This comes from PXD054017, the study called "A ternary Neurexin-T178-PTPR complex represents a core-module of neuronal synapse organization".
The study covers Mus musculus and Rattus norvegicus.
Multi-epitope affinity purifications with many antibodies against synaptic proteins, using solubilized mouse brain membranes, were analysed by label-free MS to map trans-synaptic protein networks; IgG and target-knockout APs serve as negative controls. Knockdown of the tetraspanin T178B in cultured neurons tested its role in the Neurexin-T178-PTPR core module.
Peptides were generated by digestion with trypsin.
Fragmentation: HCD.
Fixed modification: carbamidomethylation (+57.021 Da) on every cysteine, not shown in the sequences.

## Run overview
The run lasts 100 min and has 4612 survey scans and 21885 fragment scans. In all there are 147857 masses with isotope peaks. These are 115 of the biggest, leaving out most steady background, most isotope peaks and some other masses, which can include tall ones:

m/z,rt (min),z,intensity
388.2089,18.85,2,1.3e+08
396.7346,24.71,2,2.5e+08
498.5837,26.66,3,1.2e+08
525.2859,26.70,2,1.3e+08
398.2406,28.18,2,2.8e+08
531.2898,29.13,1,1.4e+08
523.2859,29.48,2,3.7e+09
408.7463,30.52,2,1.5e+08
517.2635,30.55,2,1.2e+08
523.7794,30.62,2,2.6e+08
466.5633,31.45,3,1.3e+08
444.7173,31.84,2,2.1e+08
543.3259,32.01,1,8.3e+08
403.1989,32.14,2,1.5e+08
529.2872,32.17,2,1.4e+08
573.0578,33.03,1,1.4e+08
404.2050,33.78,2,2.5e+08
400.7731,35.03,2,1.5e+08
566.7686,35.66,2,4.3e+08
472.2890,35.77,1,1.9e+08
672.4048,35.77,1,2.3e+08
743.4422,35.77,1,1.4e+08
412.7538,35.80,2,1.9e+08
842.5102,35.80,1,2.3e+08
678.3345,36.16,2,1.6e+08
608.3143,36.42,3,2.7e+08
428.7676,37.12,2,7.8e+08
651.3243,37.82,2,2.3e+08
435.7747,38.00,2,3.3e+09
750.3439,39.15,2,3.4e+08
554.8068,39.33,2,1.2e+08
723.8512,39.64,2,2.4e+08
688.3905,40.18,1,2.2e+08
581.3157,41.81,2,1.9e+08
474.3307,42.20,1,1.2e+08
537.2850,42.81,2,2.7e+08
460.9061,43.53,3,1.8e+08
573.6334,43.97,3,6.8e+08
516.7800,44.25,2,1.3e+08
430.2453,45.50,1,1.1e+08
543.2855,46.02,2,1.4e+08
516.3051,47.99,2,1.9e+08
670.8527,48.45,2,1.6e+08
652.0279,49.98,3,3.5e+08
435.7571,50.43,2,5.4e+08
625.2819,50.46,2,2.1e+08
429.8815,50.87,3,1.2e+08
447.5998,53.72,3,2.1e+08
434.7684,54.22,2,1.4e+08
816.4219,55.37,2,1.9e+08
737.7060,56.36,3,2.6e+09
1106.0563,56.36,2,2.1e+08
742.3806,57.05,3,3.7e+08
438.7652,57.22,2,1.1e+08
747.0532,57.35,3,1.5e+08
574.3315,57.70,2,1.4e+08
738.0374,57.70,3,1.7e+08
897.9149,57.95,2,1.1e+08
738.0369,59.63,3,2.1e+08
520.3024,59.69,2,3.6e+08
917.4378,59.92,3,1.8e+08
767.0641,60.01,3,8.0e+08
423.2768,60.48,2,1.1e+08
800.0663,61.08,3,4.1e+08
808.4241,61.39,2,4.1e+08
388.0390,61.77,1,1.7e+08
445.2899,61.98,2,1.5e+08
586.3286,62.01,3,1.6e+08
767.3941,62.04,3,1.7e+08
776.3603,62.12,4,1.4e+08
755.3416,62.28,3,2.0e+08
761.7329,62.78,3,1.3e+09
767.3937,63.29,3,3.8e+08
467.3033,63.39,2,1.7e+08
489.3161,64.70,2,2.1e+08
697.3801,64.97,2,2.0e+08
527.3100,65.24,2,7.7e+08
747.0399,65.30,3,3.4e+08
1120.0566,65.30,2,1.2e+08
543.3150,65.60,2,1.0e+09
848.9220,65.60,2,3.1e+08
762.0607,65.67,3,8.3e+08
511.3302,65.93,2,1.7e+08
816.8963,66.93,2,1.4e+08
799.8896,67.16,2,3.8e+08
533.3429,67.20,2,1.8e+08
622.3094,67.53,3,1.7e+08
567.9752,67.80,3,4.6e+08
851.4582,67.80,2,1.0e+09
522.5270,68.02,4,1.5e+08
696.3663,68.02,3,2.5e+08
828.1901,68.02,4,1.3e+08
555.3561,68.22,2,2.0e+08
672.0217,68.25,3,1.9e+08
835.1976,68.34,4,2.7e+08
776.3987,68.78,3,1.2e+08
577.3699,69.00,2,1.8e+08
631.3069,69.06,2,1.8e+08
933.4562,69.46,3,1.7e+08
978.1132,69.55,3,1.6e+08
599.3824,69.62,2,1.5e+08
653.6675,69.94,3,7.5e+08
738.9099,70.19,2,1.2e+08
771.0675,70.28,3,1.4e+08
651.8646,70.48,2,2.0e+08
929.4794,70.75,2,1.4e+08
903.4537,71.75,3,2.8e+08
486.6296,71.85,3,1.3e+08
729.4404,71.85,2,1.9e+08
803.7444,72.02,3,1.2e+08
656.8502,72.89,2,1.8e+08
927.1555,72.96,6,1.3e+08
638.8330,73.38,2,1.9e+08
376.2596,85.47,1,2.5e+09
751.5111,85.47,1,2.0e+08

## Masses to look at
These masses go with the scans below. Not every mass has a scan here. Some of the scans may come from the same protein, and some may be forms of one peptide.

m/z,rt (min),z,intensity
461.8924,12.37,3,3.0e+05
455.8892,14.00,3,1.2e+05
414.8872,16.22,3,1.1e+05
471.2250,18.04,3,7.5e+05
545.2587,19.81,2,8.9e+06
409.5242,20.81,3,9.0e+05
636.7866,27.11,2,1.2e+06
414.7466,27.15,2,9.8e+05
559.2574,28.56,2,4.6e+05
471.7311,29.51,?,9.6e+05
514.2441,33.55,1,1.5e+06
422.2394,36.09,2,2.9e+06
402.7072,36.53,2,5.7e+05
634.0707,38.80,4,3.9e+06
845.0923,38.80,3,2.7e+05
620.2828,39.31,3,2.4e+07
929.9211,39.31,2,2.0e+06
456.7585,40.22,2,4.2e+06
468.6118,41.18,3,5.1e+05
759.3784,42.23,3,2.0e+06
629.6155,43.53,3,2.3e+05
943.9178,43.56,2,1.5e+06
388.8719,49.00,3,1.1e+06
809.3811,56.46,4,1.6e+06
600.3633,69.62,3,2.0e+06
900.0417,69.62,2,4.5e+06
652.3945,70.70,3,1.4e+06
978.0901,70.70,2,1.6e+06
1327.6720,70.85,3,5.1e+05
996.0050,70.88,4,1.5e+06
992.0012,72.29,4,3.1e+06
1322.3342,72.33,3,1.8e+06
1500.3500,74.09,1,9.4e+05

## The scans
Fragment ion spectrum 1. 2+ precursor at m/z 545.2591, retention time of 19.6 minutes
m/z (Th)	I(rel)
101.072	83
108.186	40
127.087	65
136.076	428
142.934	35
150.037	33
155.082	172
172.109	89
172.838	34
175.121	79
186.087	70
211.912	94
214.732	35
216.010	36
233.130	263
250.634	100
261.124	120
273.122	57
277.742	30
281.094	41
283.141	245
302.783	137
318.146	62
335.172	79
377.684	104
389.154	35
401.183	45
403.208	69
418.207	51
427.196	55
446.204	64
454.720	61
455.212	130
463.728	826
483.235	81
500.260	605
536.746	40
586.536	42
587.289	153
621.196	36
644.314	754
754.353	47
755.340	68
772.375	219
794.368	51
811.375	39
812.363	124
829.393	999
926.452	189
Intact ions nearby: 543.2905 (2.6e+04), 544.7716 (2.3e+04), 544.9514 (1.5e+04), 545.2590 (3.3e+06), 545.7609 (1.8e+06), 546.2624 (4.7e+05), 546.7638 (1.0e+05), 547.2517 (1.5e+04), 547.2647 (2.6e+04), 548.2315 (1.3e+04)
Interpreted peaks: y1 175.121; y4 403.208; y5 500.260; y5^2 250.634; y6 587.289; y7 644.314; y8 772.375; y9 829.393; y10 926.452; y10^2 463.728; b2 261.124; b3 318.146; b4 446.204; y5-17 483.235; y8-18 754.353; y8-17 755.340; y8-18^2 377.684; y9-18 811.375; y9-17 812.363; y10-18^2 454.720; y10-17^2 455.212; a2 233.130; a4 418.207; precursor-17^2 536.746; int PG-28 127.087; int PG 155.082; int GQ 186.087; int QGS 273.122; int PGQ 283.141; int PGQGS 427.196; imm(Q) 101.072; imm(Y) 136.076
Best candidate: YPGQGSPGGNR (0.99)

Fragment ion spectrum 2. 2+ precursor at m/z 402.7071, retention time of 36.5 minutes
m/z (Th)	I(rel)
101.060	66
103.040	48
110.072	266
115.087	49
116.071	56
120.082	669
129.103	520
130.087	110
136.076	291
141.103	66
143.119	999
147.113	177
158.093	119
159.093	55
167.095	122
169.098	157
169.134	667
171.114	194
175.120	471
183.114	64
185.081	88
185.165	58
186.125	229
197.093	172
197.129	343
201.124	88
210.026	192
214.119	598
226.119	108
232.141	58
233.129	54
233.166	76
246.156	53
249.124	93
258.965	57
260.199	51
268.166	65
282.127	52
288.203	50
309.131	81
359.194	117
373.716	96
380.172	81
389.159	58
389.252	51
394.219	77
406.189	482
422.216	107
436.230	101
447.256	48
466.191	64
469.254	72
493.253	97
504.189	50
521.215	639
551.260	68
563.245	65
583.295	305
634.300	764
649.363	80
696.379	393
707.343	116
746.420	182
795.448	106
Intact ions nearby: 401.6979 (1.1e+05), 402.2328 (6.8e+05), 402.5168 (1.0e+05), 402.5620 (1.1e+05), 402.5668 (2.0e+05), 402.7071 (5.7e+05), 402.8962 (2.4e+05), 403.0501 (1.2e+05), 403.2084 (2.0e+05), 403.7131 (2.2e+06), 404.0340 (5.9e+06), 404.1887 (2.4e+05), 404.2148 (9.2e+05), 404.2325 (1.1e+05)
Interpreted peaks: y1 175.120; y2 246.156; y3 406.189; y4 521.215; y5 634.300; b2 171.114; y1-17 158.093; y3-17 389.159; y4-17 504.189; a2 143.119
Best candidate: GLLDCAR (0.98)

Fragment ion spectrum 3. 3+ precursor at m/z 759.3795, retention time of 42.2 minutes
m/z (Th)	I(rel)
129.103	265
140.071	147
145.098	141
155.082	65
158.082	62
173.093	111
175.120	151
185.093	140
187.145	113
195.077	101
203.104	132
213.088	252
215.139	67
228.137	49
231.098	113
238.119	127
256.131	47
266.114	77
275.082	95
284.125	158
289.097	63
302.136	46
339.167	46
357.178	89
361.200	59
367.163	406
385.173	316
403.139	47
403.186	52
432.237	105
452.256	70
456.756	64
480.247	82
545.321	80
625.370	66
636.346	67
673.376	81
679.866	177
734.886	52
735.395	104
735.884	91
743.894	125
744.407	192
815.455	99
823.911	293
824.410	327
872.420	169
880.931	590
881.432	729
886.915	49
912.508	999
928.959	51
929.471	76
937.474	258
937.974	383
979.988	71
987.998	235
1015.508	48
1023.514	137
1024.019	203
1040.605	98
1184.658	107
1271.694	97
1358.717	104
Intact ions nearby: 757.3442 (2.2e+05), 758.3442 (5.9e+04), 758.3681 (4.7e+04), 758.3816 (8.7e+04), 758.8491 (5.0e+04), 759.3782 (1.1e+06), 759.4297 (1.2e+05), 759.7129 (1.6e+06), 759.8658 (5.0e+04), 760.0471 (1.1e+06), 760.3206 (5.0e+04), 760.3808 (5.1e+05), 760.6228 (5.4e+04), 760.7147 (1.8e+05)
Interpreted peaks: y1 175.120; y2 361.200; y3 432.237; y4 545.321; y5 673.376; y7 815.455; y8 912.508; y8^2 456.756; y9 1040.605; y11 1184.658; y12 1271.694; y12^2 636.346; y13 1358.717; y13^2 679.866; y14^2 743.894; y15^2 823.911; y16^2 880.931; y17^2 937.474; y18^2 987.998; y19^2 1023.514; b2 231.098; b3 302.136; b4 403.186; y14-18^2 734.886; y16-17^2 872.420; y17-17^2 928.959; b2-18 213.088; b3-18 284.125; b4-18 385.173; a2 203.104; int TA-28 145.098; int TA-18 155.082; int TA 173.093; int TL-28 187.145; int TL 215.139; int LN 228.137; int NC 275.082; int CQ 289.097; int NCQ 403.139; y15^2 13C 824.410; y16^2 13C 881.432; y17^2 13C 937.974; y19^2 13C 1024.019
Best candidate: ETATLNCQSSGSKPAAQLAWR (0.99)

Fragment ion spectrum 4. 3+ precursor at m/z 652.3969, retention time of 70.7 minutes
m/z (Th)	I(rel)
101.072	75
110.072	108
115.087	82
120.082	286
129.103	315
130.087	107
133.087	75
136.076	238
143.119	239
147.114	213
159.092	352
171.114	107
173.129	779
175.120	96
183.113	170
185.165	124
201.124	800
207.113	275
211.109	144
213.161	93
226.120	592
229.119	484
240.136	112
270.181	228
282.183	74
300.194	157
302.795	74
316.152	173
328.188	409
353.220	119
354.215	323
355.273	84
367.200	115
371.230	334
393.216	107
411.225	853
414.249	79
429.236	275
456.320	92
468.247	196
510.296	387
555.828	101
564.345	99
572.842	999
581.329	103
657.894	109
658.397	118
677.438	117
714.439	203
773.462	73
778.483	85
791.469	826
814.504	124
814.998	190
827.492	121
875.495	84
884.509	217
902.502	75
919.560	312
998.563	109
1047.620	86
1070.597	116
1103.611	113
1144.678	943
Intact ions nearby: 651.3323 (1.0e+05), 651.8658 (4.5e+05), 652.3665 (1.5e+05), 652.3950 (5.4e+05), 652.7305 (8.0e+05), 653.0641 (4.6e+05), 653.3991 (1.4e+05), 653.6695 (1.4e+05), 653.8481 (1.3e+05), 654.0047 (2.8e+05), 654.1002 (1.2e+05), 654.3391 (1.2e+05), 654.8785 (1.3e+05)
Interpreted peaks: y1 147.114; y3 367.200; y4 468.247; y5 581.329; y7 791.469; y8 919.560; y9 1047.620; y10 1144.678; y10^2 572.842; y12^2 657.894; y13^2 714.439; b2 229.119; b3 328.188; b4 429.236; y1-18 129.103; y1-17 130.087; y7-18 773.462; b2-18 211.109; b4-18 411.225; b5-18 510.296; a2 201.124; a3 300.194; int LG-28 143.119; int LG 171.114; int LV-28 185.165; int LV 213.161; int PQ 226.120; int VLG 270.181; int PQK 354.215; int TVLG 371.230; int PQKPII 677.438; imm(Q) 101.072; imm(Y) 136.076; y12^2 13C 658.397
Best candidate: [Formyl]-SLVTVLGIPQKPIITGYK (0.90)

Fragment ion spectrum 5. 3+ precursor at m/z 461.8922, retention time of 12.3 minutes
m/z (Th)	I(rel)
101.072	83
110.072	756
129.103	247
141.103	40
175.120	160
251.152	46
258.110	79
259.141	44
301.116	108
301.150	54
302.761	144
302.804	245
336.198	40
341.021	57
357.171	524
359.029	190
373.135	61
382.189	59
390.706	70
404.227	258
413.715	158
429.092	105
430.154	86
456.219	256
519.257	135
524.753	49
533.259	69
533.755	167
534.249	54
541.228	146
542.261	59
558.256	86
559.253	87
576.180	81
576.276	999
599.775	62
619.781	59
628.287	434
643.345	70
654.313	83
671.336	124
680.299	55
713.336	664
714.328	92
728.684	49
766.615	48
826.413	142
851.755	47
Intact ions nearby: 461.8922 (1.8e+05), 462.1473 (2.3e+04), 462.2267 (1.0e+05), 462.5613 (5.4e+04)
Interpreted peaks: y1 175.120; y3 404.227; y4 519.257; y5 576.276; y6 713.336; y6^2 357.171; y7 826.413; y7^2 413.715; y9^2 542.261; y10^2 599.775; y11^2 628.287; b3 301.150; b5 558.256; b6 671.336; y2-17 259.141; y5-17 559.253; y9-18^2 533.259; y9-17^2 533.755; y11-17^2 619.781; b5-17 541.228; b6-17 654.313; a6 643.345; precursor-17^3 456.219; int LH 251.152; int QE 258.110; int GDQ 301.116; int DQE 373.135; imm(Q) 101.072; imm(H) 110.072
Best candidate: KGDQELHGDQTR (0.99)

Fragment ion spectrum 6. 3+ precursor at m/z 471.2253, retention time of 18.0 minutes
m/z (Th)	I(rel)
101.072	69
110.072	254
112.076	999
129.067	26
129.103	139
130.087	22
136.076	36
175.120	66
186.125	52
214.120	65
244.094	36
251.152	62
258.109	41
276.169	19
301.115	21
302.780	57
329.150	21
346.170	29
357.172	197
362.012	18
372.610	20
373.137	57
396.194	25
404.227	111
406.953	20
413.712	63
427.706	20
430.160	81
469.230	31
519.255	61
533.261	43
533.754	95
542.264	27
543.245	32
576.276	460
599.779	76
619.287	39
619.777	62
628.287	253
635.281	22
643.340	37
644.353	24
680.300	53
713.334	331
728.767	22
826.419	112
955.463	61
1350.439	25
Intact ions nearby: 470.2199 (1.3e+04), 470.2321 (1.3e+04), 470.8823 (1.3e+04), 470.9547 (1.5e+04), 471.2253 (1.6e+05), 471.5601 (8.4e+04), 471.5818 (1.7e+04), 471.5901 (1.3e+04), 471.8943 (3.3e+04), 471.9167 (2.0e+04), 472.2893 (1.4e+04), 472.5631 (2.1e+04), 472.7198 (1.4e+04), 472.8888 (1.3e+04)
Compared with scan 5, the neutral mass is about 28.00 Da heavier. Shared peaks include scan 5's y5, y6, y6^2, y7, y7^2, y9^2, y10^2 and y11^2. Shifted by that mass: scan 5's b3 to 329.150.
Interpreted peaks: y1 175.120; y2 276.169; y3 404.227; y4 519.255; y5 576.276; y6 713.334; y6^2 357.172; y7 826.419; y7^2 413.712; y8 955.463; y9^2 542.264; y10^2 599.779; y11^2 628.287; b2 214.120; b3 329.150; y8-18^2 469.230; y9-18^2 533.261; y9-17^2 533.754; y11-17^2 619.777; a1 129.103; a2 186.125; int DQ 244.094; int LH 251.152; int QE 258.109; int GDQ 301.115; int DQE 373.137; int GDQE 430.160; imm(Q) 101.072; imm(H) 110.072
Best candidate: K[Formyl]GDQELHGDQTR (0.60) or [Formyl]-KGDQELHGDQTR (0.30)
The doubt is over which residue is modified.

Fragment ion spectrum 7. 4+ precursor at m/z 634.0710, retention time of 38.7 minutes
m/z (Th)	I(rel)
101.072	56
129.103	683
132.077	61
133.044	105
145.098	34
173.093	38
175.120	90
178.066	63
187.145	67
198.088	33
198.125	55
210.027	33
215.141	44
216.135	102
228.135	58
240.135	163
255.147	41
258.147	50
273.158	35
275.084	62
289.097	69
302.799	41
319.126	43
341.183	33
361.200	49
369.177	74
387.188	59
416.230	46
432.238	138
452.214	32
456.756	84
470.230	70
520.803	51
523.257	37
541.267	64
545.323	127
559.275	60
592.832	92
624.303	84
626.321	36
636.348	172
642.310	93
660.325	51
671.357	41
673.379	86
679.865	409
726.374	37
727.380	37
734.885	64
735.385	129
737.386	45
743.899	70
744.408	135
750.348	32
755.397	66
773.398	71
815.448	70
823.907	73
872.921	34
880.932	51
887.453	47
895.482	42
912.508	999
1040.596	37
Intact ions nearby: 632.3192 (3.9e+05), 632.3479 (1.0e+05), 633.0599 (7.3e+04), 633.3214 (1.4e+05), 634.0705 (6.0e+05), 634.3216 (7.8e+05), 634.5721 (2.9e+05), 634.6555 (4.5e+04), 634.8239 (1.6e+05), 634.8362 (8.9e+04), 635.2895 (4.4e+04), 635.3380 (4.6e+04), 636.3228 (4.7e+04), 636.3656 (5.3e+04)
Against scan 3, this peptide measures about 257.14 Da heavier. The peaks in common include scan 3's y8, y8^2, y9, y12^2, y13^2, y14^2, y15^2 and y16^2. Shifted by that mass: that scan's b3 to 559.275 (b5 here), b4 to 660.325 (b6 here).
Interpreted peaks: y1 175.120; y2 361.200; y3 432.238; y4 545.323; y5 673.379; y6 744.408; y7 815.448; y8 912.508; y8^2 456.756; y9 1040.596; y9^2 520.803; y11^2 592.832; y12^2 636.348; y13^2 679.865; y14^2 743.899; y15^2 823.907; y16^2 880.932; b2 258.147; b3 387.188; b5 559.275; b6 660.325; b7 773.398; b8 887.453; y6-17 727.380; y8-17 895.482; y13-17^2 671.357; y14-18^2 734.885; y14-17^2 735.385; b2-18 240.135; b3-18 369.177; b4-18 470.230; b5-18 541.267; b6-18 642.310; b7-18 755.397; int TA-28 145.098; int TA 173.093; int TL-28 187.145; int SK-18 198.125; int TL 215.141; int SK 216.135; int LN 228.135; int GSK-18 255.147; int GSK 273.158; int NC 275.084; int CQ 289.097; int SSGS 319.126; imm(Q) 101.072; imm(C(cam)) 133.044
Best candidate: EKETATLNCQSSGSKPAAQLAWR (0.99)

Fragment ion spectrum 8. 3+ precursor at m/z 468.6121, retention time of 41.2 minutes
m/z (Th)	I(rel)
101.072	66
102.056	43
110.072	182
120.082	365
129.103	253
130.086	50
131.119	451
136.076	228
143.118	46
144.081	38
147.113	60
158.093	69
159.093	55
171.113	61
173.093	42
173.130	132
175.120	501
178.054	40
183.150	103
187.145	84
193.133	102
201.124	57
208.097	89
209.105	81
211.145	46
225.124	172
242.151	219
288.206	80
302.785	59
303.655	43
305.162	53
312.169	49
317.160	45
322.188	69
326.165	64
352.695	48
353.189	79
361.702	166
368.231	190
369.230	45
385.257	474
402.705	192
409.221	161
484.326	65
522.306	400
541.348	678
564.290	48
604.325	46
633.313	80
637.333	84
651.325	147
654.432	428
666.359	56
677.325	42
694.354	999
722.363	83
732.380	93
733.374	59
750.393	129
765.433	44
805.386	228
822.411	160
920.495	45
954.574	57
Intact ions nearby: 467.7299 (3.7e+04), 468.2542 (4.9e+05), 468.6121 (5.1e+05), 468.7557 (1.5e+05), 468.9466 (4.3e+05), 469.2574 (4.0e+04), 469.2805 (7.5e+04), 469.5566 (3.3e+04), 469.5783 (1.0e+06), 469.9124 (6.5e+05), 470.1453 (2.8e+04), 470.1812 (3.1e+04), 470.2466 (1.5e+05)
Interpreted peaks: y1 175.120; y2 288.206; y3 385.257; y3^2 193.133; y4 484.326; y5 541.348; y6 654.432; y9 954.574; b2 242.151; b5 564.290; b6 651.325; b6^2 326.165; b7 750.393; b9 920.495; y1-17 158.093; y3-17 368.231; b2-17 225.124; b6-18 633.313; b6-18^2 317.160; b7-18 732.380; int IG-28 143.118; int IG 171.113; int PI-28 183.150; int AH 209.105; int PI 211.145; imm(Q) 101.072; imm(H) 110.072
Best candidate: LQAHNSVIGVPIR (0.99)

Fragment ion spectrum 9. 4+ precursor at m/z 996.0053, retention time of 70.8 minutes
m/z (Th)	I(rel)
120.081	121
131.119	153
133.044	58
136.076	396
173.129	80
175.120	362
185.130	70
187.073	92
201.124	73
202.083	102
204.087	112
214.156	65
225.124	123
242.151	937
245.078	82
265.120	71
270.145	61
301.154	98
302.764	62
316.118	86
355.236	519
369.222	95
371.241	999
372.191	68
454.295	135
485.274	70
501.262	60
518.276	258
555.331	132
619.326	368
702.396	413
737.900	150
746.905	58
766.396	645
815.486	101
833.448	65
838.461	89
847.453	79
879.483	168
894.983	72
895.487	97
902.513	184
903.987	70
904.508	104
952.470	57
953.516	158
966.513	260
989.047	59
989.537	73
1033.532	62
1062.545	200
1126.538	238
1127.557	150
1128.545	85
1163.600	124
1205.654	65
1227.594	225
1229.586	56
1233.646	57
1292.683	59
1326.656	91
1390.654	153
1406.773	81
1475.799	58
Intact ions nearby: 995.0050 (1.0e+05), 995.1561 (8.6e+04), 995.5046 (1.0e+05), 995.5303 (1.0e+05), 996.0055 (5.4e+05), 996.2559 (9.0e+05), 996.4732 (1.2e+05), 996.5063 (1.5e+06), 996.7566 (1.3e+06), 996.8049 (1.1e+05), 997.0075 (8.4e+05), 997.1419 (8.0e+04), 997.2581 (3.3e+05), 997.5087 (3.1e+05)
Interpreted peaks: y1 175.120; y3 371.241; y4 518.276; y5 619.326; y6 766.396; y7 879.483; y8 966.513; y9 1126.538; y10 1227.594; y11 1390.654; b2 242.151; b3 355.236; b11 1205.654; b12 1292.683; b14^2 746.905; b17^2 903.987; b18^2 953.516; b19^2 989.047; y5-64 555.331; y6-64 702.396; y8-64 902.513; y9-64 1062.545; y11-64 1326.656; b2-17 225.124; b14-17 1475.799; b14-18^2 737.900; b16-17^2 838.461; b17-18^2 894.983; b17-17^2 895.487; a2 214.156; int LS-28 173.129; int AL 185.130; int AD 187.073; int LS 201.124; int SN 202.083; int DE 245.078; int YT 265.120; int SNV 301.154; int ADE 316.118; int SNVA 372.191; imm(F) 120.081; imm(C(cam)) 133.044; imm(Y) 136.076
Best candidate: IQLVSSTPHELSISISNVALADEGEYTCSIFTM[Oxidation]PVR (0.99)

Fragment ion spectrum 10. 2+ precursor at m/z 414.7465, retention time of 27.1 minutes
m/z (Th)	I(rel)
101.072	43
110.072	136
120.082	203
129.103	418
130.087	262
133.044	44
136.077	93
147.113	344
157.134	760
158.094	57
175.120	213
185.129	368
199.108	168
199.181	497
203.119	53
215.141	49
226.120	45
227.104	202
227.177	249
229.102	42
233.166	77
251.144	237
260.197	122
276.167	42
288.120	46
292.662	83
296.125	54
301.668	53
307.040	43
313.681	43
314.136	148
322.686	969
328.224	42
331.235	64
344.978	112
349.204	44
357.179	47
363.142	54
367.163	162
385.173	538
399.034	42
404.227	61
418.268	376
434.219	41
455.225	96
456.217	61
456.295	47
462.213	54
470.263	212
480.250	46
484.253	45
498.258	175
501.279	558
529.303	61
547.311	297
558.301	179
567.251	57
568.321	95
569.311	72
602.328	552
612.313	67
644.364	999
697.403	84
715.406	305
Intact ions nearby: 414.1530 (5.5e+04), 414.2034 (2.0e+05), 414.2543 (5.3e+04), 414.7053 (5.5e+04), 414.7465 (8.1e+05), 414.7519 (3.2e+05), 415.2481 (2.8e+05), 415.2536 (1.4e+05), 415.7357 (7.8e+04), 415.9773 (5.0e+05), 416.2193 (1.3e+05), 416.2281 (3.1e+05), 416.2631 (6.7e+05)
Interpreted peaks: y1 147.113; y2 260.197; y3 331.235; y4 418.268; y5 547.311; y6 644.364; y6^2 322.686; y7 715.406; b2 185.129; b5 498.258; y1-18 129.103; y1-17 130.087; y5-18 529.303; y6-18^2 313.681; b5-18 480.250; a2 157.134; a5 470.263; int PE-28 199.108; int PE 227.104; int ESA 288.120; int PES-18 296.125; int PES 314.136; int APES 385.173
Best candidate: IAPESAIK (0.99)

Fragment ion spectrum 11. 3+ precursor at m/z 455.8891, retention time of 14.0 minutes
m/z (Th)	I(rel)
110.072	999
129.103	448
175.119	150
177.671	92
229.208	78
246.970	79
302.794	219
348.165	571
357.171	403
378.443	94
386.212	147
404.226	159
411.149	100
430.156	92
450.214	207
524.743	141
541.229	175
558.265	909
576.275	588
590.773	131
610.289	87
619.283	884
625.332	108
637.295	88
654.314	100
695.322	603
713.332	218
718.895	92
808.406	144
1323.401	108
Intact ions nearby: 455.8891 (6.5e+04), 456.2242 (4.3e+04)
Interpreted peaks: no assignments
Best candidate: not identified

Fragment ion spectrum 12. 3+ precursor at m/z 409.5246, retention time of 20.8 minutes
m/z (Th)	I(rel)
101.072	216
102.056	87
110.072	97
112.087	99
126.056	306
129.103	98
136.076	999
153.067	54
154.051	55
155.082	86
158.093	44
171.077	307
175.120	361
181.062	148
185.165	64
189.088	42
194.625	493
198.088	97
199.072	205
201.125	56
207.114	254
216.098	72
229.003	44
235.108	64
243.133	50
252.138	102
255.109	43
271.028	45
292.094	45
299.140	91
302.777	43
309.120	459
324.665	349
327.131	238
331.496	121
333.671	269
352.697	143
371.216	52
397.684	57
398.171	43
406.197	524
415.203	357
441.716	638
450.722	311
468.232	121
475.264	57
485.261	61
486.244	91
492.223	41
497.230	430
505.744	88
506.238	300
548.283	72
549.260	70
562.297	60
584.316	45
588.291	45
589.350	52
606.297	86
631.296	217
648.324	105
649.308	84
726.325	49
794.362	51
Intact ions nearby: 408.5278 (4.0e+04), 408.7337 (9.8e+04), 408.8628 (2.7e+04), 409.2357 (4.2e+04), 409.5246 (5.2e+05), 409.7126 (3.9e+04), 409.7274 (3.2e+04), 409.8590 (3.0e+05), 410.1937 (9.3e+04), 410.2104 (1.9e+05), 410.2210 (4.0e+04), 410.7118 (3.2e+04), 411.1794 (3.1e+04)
Interpreted peaks: y1 175.120; y3^2 194.625; y4 485.261; y4^2 243.133; y5 648.324; y5^2 324.665; y6^2 406.197; y7^2 441.716; y8^2 505.744; y9^2 549.260; y1-17 158.093; y3-17 371.216; y4-17 468.232; y5-17 631.296; y6-17 794.362; y6-17^2 397.684; y8-17^2 497.230; b2-18 199.072; b3-18 327.131; b4-18 398.171; a1 102.056; a2 189.088; int SQ-18 198.088; int AY-28 207.114; int SQ 216.098; int AY 235.108; imm(Q) 101.072; imm(R-17) 112.087; imm(Y) 136.076
Best candidate: ESQAYYD[Dehydrated]GRR (0.90)

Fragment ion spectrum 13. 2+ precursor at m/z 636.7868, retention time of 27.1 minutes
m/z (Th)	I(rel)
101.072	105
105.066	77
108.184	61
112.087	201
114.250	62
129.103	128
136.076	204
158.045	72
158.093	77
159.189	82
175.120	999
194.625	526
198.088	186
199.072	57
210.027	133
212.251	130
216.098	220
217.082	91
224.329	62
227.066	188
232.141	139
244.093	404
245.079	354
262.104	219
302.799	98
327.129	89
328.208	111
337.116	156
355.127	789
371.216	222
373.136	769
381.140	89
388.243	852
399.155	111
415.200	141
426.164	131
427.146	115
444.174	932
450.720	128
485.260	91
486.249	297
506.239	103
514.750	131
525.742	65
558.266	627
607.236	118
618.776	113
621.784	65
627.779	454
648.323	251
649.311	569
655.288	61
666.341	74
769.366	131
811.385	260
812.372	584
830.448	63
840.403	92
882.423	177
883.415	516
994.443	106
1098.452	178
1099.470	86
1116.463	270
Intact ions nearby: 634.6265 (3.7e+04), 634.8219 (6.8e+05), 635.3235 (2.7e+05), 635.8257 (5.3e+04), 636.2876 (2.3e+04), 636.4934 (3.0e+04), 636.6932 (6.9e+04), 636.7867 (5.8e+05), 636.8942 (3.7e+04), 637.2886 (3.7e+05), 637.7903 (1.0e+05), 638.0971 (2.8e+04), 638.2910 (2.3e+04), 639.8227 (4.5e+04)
Interpreted peaks: y1 175.120; y3 388.243; y5 666.341; y6^2 415.200; y7^2 450.720; y8^2 514.750; y9^2 558.266; b1 158.045; b2 245.079; b3 373.136; b4 444.174; b5 607.236; b9 1098.452; y1-17 158.093; y3-17 371.216; y4-18 485.260; y4-17 486.249; y5-18 648.323; y5-17 649.311; y6-18 811.385; y6-17 812.372; y7-18 882.423; y7-17 883.415; y8-17^2 506.239; b2-18 227.066; b3-18 355.127; b4-18 426.164; b4-17 427.146; a2 217.082; precursor-18^2 627.779; int SQ-18 198.088; int SQ 216.098; imm(Q) 101.072; imm(R-17) 112.087; imm(Y) 136.076
Best candidate: [Formyl]-ESQAYYDGRR (0.90)

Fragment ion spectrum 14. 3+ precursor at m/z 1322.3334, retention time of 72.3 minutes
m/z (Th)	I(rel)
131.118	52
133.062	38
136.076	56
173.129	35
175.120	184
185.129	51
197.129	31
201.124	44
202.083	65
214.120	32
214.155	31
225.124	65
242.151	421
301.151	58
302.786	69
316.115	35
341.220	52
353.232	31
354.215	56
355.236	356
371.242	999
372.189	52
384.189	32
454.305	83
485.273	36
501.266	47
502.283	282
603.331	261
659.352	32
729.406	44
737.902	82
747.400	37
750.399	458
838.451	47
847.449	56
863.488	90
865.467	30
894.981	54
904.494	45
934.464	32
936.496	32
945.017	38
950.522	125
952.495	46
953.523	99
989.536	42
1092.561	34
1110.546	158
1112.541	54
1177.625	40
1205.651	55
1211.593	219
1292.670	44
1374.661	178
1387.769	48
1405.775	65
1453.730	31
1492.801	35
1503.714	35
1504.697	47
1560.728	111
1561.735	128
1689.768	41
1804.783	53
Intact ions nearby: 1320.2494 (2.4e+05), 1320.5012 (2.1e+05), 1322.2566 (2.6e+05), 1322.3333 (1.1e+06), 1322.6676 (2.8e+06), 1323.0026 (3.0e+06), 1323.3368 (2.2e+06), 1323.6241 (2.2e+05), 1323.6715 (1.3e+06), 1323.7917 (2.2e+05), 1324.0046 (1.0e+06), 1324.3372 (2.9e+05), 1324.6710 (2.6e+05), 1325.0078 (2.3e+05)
Against scan 9, the neutral mass is about 16.01 Da lighter. The peaks in common include that scan's b2, b3, b11, b18^2, y1 and y3. Moved by the same mass: that scan's y6 to 750.399, y7 to 863.488, y9 to 1110.546, y10 to 1211.593, y11 to 1374.661.
Interpreted peaks: y1 175.120; y3 371.242; y4 502.283; y5 603.331; y6 750.399; y7 863.488; y8 950.522; y9 1110.546; y10 1211.593; y11 1374.661; y12 1503.714; y13 1560.728; y14 1689.768; y15 1804.783; b2 242.151; b3 355.236; b4 454.305; b10 1092.561; b11 1205.651; b13 1405.775; b14 1492.801; b18^2 953.523; y3-18 353.232; y3-17 354.215; y28-17^2 1561.735; b2-17 225.124; b13-18 1387.769; b14-18^2 737.902; b16-17^2 838.451; b17-18^2 894.981; b18-17^2 945.017; a2 214.155; int LS-28 173.129; int AL 185.129; int PV 197.129; int LS 201.124; int SN 202.083; int NV 214.120; int SNV 301.151; int ADE 316.115; int QLV 341.220; int SNVA 372.189; imm(Y) 136.076
Best candidate: IQLVSSTPHELSISISNVALADEGEYTCSIFTMPVR (0.99)

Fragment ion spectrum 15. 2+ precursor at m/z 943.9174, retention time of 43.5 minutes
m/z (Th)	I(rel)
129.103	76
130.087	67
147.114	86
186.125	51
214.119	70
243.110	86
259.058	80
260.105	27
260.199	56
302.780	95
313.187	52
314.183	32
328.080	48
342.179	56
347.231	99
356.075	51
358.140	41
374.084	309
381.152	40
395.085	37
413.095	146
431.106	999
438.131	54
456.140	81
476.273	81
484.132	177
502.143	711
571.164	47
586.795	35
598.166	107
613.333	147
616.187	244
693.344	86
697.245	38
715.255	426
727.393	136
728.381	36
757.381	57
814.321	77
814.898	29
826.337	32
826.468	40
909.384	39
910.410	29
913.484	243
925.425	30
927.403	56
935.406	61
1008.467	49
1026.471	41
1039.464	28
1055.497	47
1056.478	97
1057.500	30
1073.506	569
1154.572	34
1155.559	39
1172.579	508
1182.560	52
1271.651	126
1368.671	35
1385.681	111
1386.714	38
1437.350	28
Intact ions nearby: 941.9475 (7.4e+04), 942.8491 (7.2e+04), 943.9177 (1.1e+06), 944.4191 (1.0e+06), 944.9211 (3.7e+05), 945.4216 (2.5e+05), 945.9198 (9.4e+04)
Interpreted peaks: y1 147.114; y2 260.199; y3 347.231; y4 476.273; y5 613.333; y8 913.484; y9 1073.506; y10 1172.579; y10^2 586.795; y11 1271.651; y12 1385.681; y12^2 693.344; y14^2 757.381; y15^2 814.898; b2 259.058; b3 374.084; b4 431.106; b5 502.143; b6 616.187; b7 715.255; b8 814.321; y1-18 129.103; y1-17 130.087; y9-18 1055.497; y9-17 1056.478; y10-18 1154.572; y10-17 1155.559; y12-17 1368.671; b3-18 356.075; b4-18 413.095; b5-18 484.132; b6-18 598.166; b7-18 697.245; precursor-17^2 935.406; int NV-28 186.125; int NV 214.119; int GAN 243.110; int VC 260.105; int NVV 313.187; int GANV 342.179; int DGAN 358.140; int NHE 381.152
Best candidate: [Formyl]-DDDGANVVCSVNHESLK (0.90)

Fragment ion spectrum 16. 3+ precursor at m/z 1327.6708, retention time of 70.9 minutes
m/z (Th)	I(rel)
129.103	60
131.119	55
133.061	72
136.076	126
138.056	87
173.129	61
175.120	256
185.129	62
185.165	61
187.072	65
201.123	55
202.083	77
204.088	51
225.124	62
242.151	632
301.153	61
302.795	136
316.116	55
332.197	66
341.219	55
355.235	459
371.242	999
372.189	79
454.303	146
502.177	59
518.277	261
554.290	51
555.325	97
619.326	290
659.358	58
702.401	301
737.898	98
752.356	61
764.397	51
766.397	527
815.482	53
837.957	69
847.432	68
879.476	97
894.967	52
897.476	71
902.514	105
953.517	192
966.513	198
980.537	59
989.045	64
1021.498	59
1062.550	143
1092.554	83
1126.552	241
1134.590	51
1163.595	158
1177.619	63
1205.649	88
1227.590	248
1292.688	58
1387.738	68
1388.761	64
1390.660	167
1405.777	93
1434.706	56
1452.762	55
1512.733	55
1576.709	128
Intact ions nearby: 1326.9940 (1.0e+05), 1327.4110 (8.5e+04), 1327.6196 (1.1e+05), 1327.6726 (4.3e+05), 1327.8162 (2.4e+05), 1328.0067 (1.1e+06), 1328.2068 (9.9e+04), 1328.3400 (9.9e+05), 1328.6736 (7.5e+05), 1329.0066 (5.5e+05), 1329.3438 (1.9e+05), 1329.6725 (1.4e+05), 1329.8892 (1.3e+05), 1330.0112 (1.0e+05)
The same neutral mass as scan 9, at another charge and at about the same time. The peaks in common include that scan's y4, y5, y6, y7, y8, y9, y10 and y11.
Interpreted peaks: y1 175.120; y3 371.242; y4 518.277; y5 619.326; y6 766.397; y7 879.476; y8 966.513; y9 1126.552; y10 1227.590; y11 1390.660; y13 1576.709; b2 242.151; b3 355.235; b4 454.303; b11 1205.649; b12 1292.688; b13 1405.777; b18^2 953.517; b19^2 989.045; y5-64 555.325; y6-64 702.401; y7-64 815.482; y8-64 902.514; y9-64 1062.550; y10-64 1163.595; b2-17 225.124; b13-17 1388.761; b14-18^2 737.898; b16-18^2 837.957; b19-17^2 980.537; int LS-28 173.129; int AL 185.129; int AD 187.072; int LS 201.123; int SN 202.083; int SNV 301.153; int ADE 316.116; int QLV 341.219; int SNVA 372.189; imm(Y) 136.076
Best candidate: IQLVSSTPHELSISISNVALADEGEYTCSIFTM[Oxidation]PVR (0.99)

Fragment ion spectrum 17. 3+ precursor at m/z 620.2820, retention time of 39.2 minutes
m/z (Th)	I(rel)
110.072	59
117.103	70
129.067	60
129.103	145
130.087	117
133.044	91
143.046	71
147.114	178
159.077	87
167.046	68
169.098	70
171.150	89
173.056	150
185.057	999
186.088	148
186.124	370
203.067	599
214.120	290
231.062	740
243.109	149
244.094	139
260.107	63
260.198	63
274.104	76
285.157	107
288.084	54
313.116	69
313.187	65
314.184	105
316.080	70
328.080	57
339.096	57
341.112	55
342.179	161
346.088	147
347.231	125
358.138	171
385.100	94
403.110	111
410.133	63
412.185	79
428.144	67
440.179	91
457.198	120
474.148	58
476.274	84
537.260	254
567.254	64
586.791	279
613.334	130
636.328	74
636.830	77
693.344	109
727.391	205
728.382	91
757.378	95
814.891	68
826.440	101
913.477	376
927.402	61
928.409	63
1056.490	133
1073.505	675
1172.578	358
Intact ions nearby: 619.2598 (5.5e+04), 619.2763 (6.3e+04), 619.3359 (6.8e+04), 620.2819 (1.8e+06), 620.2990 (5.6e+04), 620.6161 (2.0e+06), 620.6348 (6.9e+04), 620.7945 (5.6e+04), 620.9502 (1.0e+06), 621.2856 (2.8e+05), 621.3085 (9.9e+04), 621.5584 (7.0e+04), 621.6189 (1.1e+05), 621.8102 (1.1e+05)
Compared with scan 15, this peptide measures about 28.00 Da lighter. Shared peaks include scan 15's y5, y8, y9, y10, y10^2, y12^2, y14^2 and y15^2. Shifted by that mass: that scan's b2 to 231.062, b3 to 346.088, b4 to 403.110, b5 to 474.148.
Interpreted peaks: y1 147.114; y2 260.198; y3 347.231; y4 476.274; y5 613.334; y7 826.440; y8 913.477; y9 1073.505; y9^2 537.260; y10 1172.578; y10^2 586.791; y11^2 636.328; y12^2 693.344; y14^2 757.378; y15^2 814.891; b2 231.062; b3 346.088; b4 403.110; b5 474.148; y1-18 129.103; y1-17 130.087; y9-17 1056.490; b3-18 328.080; b4-18 385.100; a2 203.067; int GA 129.067; int DG 173.056; int AN 186.088; int NV-28 186.124; int NV 214.120; int GAN 243.109; int DGA 244.094; int VC 260.107; int ANV 285.157; int DDG 288.084; int NVV 313.187; int GANV 342.179; int DGAN 358.138; imm(H) 110.072; imm(C(cam)) 133.044; y11^2 13C 636.830
Best candidate: DDDGANVVCSVNHESLK (0.99)

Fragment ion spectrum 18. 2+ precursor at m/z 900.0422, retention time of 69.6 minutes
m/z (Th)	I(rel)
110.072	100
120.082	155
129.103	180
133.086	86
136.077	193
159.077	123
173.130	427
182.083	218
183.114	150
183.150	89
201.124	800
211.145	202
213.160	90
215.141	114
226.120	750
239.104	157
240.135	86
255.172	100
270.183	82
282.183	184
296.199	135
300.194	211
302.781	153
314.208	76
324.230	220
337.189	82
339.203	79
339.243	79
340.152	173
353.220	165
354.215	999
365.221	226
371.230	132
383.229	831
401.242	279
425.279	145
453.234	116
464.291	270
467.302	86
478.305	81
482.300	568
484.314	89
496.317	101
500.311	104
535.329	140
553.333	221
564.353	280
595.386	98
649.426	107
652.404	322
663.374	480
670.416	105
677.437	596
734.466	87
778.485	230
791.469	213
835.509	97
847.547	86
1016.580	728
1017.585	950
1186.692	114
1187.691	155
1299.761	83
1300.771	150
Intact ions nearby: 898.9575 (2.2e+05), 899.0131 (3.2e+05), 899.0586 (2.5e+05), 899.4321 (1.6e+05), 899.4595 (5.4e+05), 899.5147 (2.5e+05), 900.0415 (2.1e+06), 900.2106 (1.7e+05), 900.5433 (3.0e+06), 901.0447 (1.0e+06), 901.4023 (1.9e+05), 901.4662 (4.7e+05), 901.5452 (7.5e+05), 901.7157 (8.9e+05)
Interpreted peaks: y1 182.083; y2 239.104; y3 340.152; y4 453.234; y6 663.374; y7 791.469; y9 1016.580; y11 1186.692; y12 1299.761; b2 201.124; b3 300.194; b4 401.242; b5 500.311; b7 670.416; b2-18 183.114; b3-18 282.183; b4-18 383.229; b5-18 482.300; b6-18 595.386; b7-18 652.404; a2 173.130; int TG 159.077; int IP-28 183.150; int IP 211.145; int LV 213.160; int IT 215.141; int PQ 226.120; int VLG 270.183; int LVT-18 296.199; int LVT 314.208; int PII 324.230; int IPQ 339.203; int KPI 339.243; int PQK 354.215; int TVLG 371.230; int PIIT 425.279; int IPQK 467.302; int PQKPI 564.353; int PQKPII 677.437; imm(Y) 136.077; y11 13C 1187.691
Best candidate: SLVTVLGIPQKPIITGY (0.99)

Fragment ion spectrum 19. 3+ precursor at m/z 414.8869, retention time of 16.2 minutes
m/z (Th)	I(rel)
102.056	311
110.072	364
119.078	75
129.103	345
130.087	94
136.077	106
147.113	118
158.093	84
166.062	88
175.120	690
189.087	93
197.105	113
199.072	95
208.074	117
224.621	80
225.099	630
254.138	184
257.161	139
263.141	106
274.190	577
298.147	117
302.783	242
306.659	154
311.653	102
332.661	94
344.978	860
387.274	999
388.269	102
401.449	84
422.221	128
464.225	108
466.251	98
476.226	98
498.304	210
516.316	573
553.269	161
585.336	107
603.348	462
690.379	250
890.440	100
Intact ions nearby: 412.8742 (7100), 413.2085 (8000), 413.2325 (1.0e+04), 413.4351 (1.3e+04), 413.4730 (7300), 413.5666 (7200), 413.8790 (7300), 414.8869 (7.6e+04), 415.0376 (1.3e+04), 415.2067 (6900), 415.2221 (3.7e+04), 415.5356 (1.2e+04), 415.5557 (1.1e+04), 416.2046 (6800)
Interpreted peaks: y1 175.120; y2 274.190; y3 387.274; y4 516.316; y5 603.348; y6 690.379; b2 225.099; b5 553.269; y1-17 158.093; y2-17 257.161; y4-18 498.304; y5-18 585.336; b6-18^2 311.653; b9-18^2 476.226; a2 197.105; imm(E) 102.056; imm(H) 110.072
Best candidate: SHKAESSELVR (0.99)

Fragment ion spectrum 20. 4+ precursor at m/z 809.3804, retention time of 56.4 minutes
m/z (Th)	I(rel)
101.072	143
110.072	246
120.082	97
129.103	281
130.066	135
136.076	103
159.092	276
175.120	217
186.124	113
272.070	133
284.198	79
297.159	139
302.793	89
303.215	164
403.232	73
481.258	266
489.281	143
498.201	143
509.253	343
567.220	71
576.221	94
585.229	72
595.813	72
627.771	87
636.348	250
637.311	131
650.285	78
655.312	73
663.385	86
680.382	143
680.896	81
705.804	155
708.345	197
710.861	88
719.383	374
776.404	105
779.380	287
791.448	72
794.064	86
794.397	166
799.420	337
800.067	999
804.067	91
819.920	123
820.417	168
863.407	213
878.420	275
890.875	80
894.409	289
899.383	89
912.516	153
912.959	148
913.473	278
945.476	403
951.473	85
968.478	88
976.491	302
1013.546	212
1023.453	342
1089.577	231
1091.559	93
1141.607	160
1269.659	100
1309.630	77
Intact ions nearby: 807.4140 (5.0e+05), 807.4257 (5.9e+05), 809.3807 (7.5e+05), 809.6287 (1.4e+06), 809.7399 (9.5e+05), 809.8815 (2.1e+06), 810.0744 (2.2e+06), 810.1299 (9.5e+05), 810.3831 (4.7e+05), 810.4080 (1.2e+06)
Interpreted peaks: y1 175.120; y2 303.215; y4 489.281; y5 636.348; y6 799.420; y8 1013.546; y9 1141.607; y10 1269.659; y12^2 719.383; y13^2 776.404; y14^2 819.920; y15^2 912.959; b2 272.070; b8^2 498.201; b10^2 585.229; b12^2 705.804; b15^2 899.383; y12-17^2 710.861; y16-17^2 968.478; b10-18^2 576.221; b15-17^2 890.875; int PAQ 297.159; imm(Q) 101.072; imm(H) 110.072; imm(F) 120.082; imm(Y) 136.076; imm(W) 159.092; y14^2 13C 820.417
Best candidate: CQ[Ammonia-loss]VKDHEDSSLQWSNPAQQTLYFGEKR (0.60) or CQVKDHEDSSLQ[Ammonia-loss]WSNPAQQTLYFGEKR (0.10) or anything else (0.30)
The doubt is over which residue is modified.

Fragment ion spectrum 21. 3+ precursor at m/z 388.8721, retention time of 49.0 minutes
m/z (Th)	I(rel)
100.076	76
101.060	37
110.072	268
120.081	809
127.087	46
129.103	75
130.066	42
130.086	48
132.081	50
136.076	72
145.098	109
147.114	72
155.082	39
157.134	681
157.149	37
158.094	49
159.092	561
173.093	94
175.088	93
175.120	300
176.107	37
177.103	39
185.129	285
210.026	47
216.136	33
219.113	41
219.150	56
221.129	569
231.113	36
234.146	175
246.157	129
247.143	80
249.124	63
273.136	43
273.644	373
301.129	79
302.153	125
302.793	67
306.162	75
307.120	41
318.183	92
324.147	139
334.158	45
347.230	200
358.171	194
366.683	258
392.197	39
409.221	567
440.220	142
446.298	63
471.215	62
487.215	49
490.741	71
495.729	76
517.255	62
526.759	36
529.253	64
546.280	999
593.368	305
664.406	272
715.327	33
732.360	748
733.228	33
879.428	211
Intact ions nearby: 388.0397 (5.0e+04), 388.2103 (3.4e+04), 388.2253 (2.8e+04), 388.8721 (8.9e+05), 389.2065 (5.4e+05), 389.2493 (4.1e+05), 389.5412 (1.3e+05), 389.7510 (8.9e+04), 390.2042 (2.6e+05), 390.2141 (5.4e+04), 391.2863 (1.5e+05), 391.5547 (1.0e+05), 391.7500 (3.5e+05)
Interpreted peaks: y1 175.120; y2 246.157; y3 409.221; y4 546.280; y4^2 273.644; y5 732.360; y5^2 366.683; y6 879.428; y6^2 440.220; y7^2 490.741; b2 185.129; y1-17 158.094; y3-17 392.197; y4-17 529.253; y5-17 715.327; y5-17^2 358.171; y8-18^2 517.255; a2 157.134; int AT-28 145.098; int AT-18 155.082; int AT 173.093; int TF-28 221.129; int TF-18 231.113; int TF 249.124; int HY-28 273.136; int HY 301.129; int FW-28 306.162; int WH 324.147; int FW 334.158; int FWH 471.215; imm(H) 110.072; imm(F) 120.081; imm(Y) 136.076; imm(W) 159.092
Best candidate: LATFWHYAR (0.99)

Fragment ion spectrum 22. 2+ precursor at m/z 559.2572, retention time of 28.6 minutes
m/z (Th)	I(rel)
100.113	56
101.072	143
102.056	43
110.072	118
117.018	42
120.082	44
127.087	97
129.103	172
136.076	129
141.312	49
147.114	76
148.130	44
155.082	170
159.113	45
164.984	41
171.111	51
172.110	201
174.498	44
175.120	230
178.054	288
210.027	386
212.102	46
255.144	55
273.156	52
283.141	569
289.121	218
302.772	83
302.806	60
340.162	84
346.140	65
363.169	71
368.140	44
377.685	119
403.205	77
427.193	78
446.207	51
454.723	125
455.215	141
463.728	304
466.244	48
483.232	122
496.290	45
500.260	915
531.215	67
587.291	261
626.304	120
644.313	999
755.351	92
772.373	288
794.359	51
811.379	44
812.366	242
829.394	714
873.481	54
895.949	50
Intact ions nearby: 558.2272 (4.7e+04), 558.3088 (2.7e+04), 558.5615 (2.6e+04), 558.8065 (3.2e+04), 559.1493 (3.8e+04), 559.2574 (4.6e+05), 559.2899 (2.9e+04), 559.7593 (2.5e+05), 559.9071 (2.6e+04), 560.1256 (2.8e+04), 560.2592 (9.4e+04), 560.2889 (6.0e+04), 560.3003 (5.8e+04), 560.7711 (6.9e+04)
Compared with scan 1, this peptide measures about 28.00 Da heavier. Recurring here: scan 1's y1, y4, y5, y6, y7, y8, y9 and y10^2. Moved by the same mass: scan 1's b2 to 289.121, b3 to 346.140.
Interpreted peaks: y1 175.120; y4 403.205; y5 500.260; y6 587.291; y7 644.313; y8 772.373; y9 829.394; y10^2 463.728; b2 289.121; b3 346.140; y5-17 483.232; y7-18 626.304; y8-17 755.351; y8-18^2 377.685; y9-18 811.379; y9-17 812.366; y10-18^2 454.723; y10-17^2 455.215; int PG-28 127.087; int PG 155.082; int PGG 212.102; int PGQ 283.141; int PGQG 340.162; int PGQGS 427.193; imm(Q) 101.072; imm(Y) 136.076
Best candidate: [Formyl]-YPGQGSPGGNR (0.85) or anything else (0.15)

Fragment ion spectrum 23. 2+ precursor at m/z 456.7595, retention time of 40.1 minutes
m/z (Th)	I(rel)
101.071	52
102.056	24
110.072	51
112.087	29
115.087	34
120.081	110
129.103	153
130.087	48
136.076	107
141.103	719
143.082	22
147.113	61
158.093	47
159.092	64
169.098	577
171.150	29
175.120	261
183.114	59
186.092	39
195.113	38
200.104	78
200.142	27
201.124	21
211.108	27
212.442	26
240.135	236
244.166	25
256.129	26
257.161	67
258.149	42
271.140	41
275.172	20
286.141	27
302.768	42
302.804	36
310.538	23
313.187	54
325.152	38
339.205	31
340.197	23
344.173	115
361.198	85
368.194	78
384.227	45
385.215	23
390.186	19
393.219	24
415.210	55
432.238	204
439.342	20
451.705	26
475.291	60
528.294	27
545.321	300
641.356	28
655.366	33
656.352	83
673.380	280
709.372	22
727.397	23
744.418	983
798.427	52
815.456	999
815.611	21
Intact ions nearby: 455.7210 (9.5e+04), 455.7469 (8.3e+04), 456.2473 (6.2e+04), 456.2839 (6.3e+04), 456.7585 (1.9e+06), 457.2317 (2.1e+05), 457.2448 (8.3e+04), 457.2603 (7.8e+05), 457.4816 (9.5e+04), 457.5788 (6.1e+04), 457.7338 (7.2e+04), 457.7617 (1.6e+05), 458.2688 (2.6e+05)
Relative to scan 3, the neutral mass is about 1363.61 Da lighter. The peaks in common include scan 3's y1, y2, y3, y4, y5 and y7.
Interpreted peaks: y1 175.120; y2 361.198; y3 432.238; y4 545.321; y5 673.380; y6 744.418; y7 815.456; b2 169.098; b3 240.135; b4 368.194; y1-17 158.093; y2-17 344.173; y3-17 415.210; y4-17 528.294; y5-17 656.352; y6-17 727.397; y7-17 798.427; a2 141.103; a4 340.197; int AA-28 115.087; int AA 143.082; int AQ 200.104; int AAQ 271.140; int AQL 313.187; int AAQL 384.227; imm(Q) 101.071; imm(R-17) 112.087; imm(W) 159.092
Best candidate: PAAQLAWR (0.99)

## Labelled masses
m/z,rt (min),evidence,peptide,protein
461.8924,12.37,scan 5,KGDQELHGDQTR,Cadm3
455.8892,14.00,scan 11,unknown,-
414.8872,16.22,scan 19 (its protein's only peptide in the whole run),SHKAESSELVR,P4htm (rests on one peptide)
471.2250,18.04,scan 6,K[Formyl]GDQELHGDQTR (site uncertain),Cadm3
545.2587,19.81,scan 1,YPGQGSPGGNR,Prnp
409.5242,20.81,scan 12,ESQAYYD[Dehydrated]GRR,Prnp
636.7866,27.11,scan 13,[Formyl]-ESQAYYDGRR,Prnp
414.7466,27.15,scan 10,IAPESAIK,Slc25a23 (or a close relative)
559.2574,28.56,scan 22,[Formyl]-YPGQGSPGGNR,Prnp
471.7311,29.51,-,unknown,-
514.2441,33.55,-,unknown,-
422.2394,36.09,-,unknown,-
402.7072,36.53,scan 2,GLLDCAR,Slc25a23
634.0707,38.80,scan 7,EKETATLNCQSSGSKPAAQLAWR,Cadm3
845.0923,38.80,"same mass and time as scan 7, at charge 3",EKETATLNCQSSGSKPAAQLAWR,Cadm3
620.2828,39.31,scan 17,DDDGANVVCSVNHESLK,Cadm3
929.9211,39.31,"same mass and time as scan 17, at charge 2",DDDGANVVCSVNHESLK,Cadm3
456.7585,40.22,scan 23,PAAQLAWR,Cadm3
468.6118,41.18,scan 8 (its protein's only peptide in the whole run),LQAHNSVIGVPIR,Astn2 (rests on one peptide)
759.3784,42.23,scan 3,ETATLNCQSSGSKPAAQLAWR,Cadm3
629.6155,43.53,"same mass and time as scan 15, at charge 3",[Formyl]-DDDGANVVCSVNHESLK,Cadm3
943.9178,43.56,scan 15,[Formyl]-DDDGANVVCSVNHESLK,Cadm3
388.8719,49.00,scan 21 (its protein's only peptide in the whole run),LATFWHYAR,Atp5mg (rests on one peptide)
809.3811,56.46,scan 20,CQ[Ammonia-loss]VKDHEDSSLQWSNPAQQTLYFGEKR (uncertain),"Cadm3, if the peptide is right"
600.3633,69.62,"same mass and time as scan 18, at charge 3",SLVTVLGIPQKPIITGY,Cadm3
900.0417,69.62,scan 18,SLVTVLGIPQKPIITGY,Cadm3
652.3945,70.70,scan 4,[Formyl]-SLVTVLGIPQKPIITGYK,Cadm3
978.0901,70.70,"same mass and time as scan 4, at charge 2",[Formyl]-SLVTVLGIPQKPIITGYK,Cadm3
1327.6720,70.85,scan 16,IQLVSSTPHELSISISNVALADEGEYTCSIFTM[Oxidation]PVR,Cadm3
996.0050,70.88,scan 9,IQLVSSTPHELSISISNVALADEGEYTCSIFTM[Oxidation]PVR,Cadm3
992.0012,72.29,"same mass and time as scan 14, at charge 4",IQLVSSTPHELSISISNVALADEGEYTCSIFTMPVR,Cadm3
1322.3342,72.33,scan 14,IQLVSSTPHELSISISNVALADEGEYTCSIFTMPVR,Cadm3
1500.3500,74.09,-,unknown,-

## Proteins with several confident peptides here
- Scans 1, 12, 13 and 22: 2 peptides of Major prion protein (Prnp, P04925, Mus musculus). These scans cover residues 38-48 and 220-229 of its 254 residues.
- Scans 2 and 10: 2 peptides of Mitochondrial adenyl nucleotide antiporter SLC25A23 (Slc25a23, M0R4V4, Rattus norvegicus). These scans cover residues 251-258 and 316-322 of its 544 residues. 1 of the peptides could also come from a close relative.
- Scans 3, 4, 5, 6, 7, 9, 14, 15, 16, 17, 18 and 23: 8 peptides of Cell adhesion molecule 3 (Cadm3, Q1WIM3, Rattus norvegicus). These scans cover residues 81-116, 120-137, 142-176 and 199-215 of its 396 residues. Scan 20 may belong here too.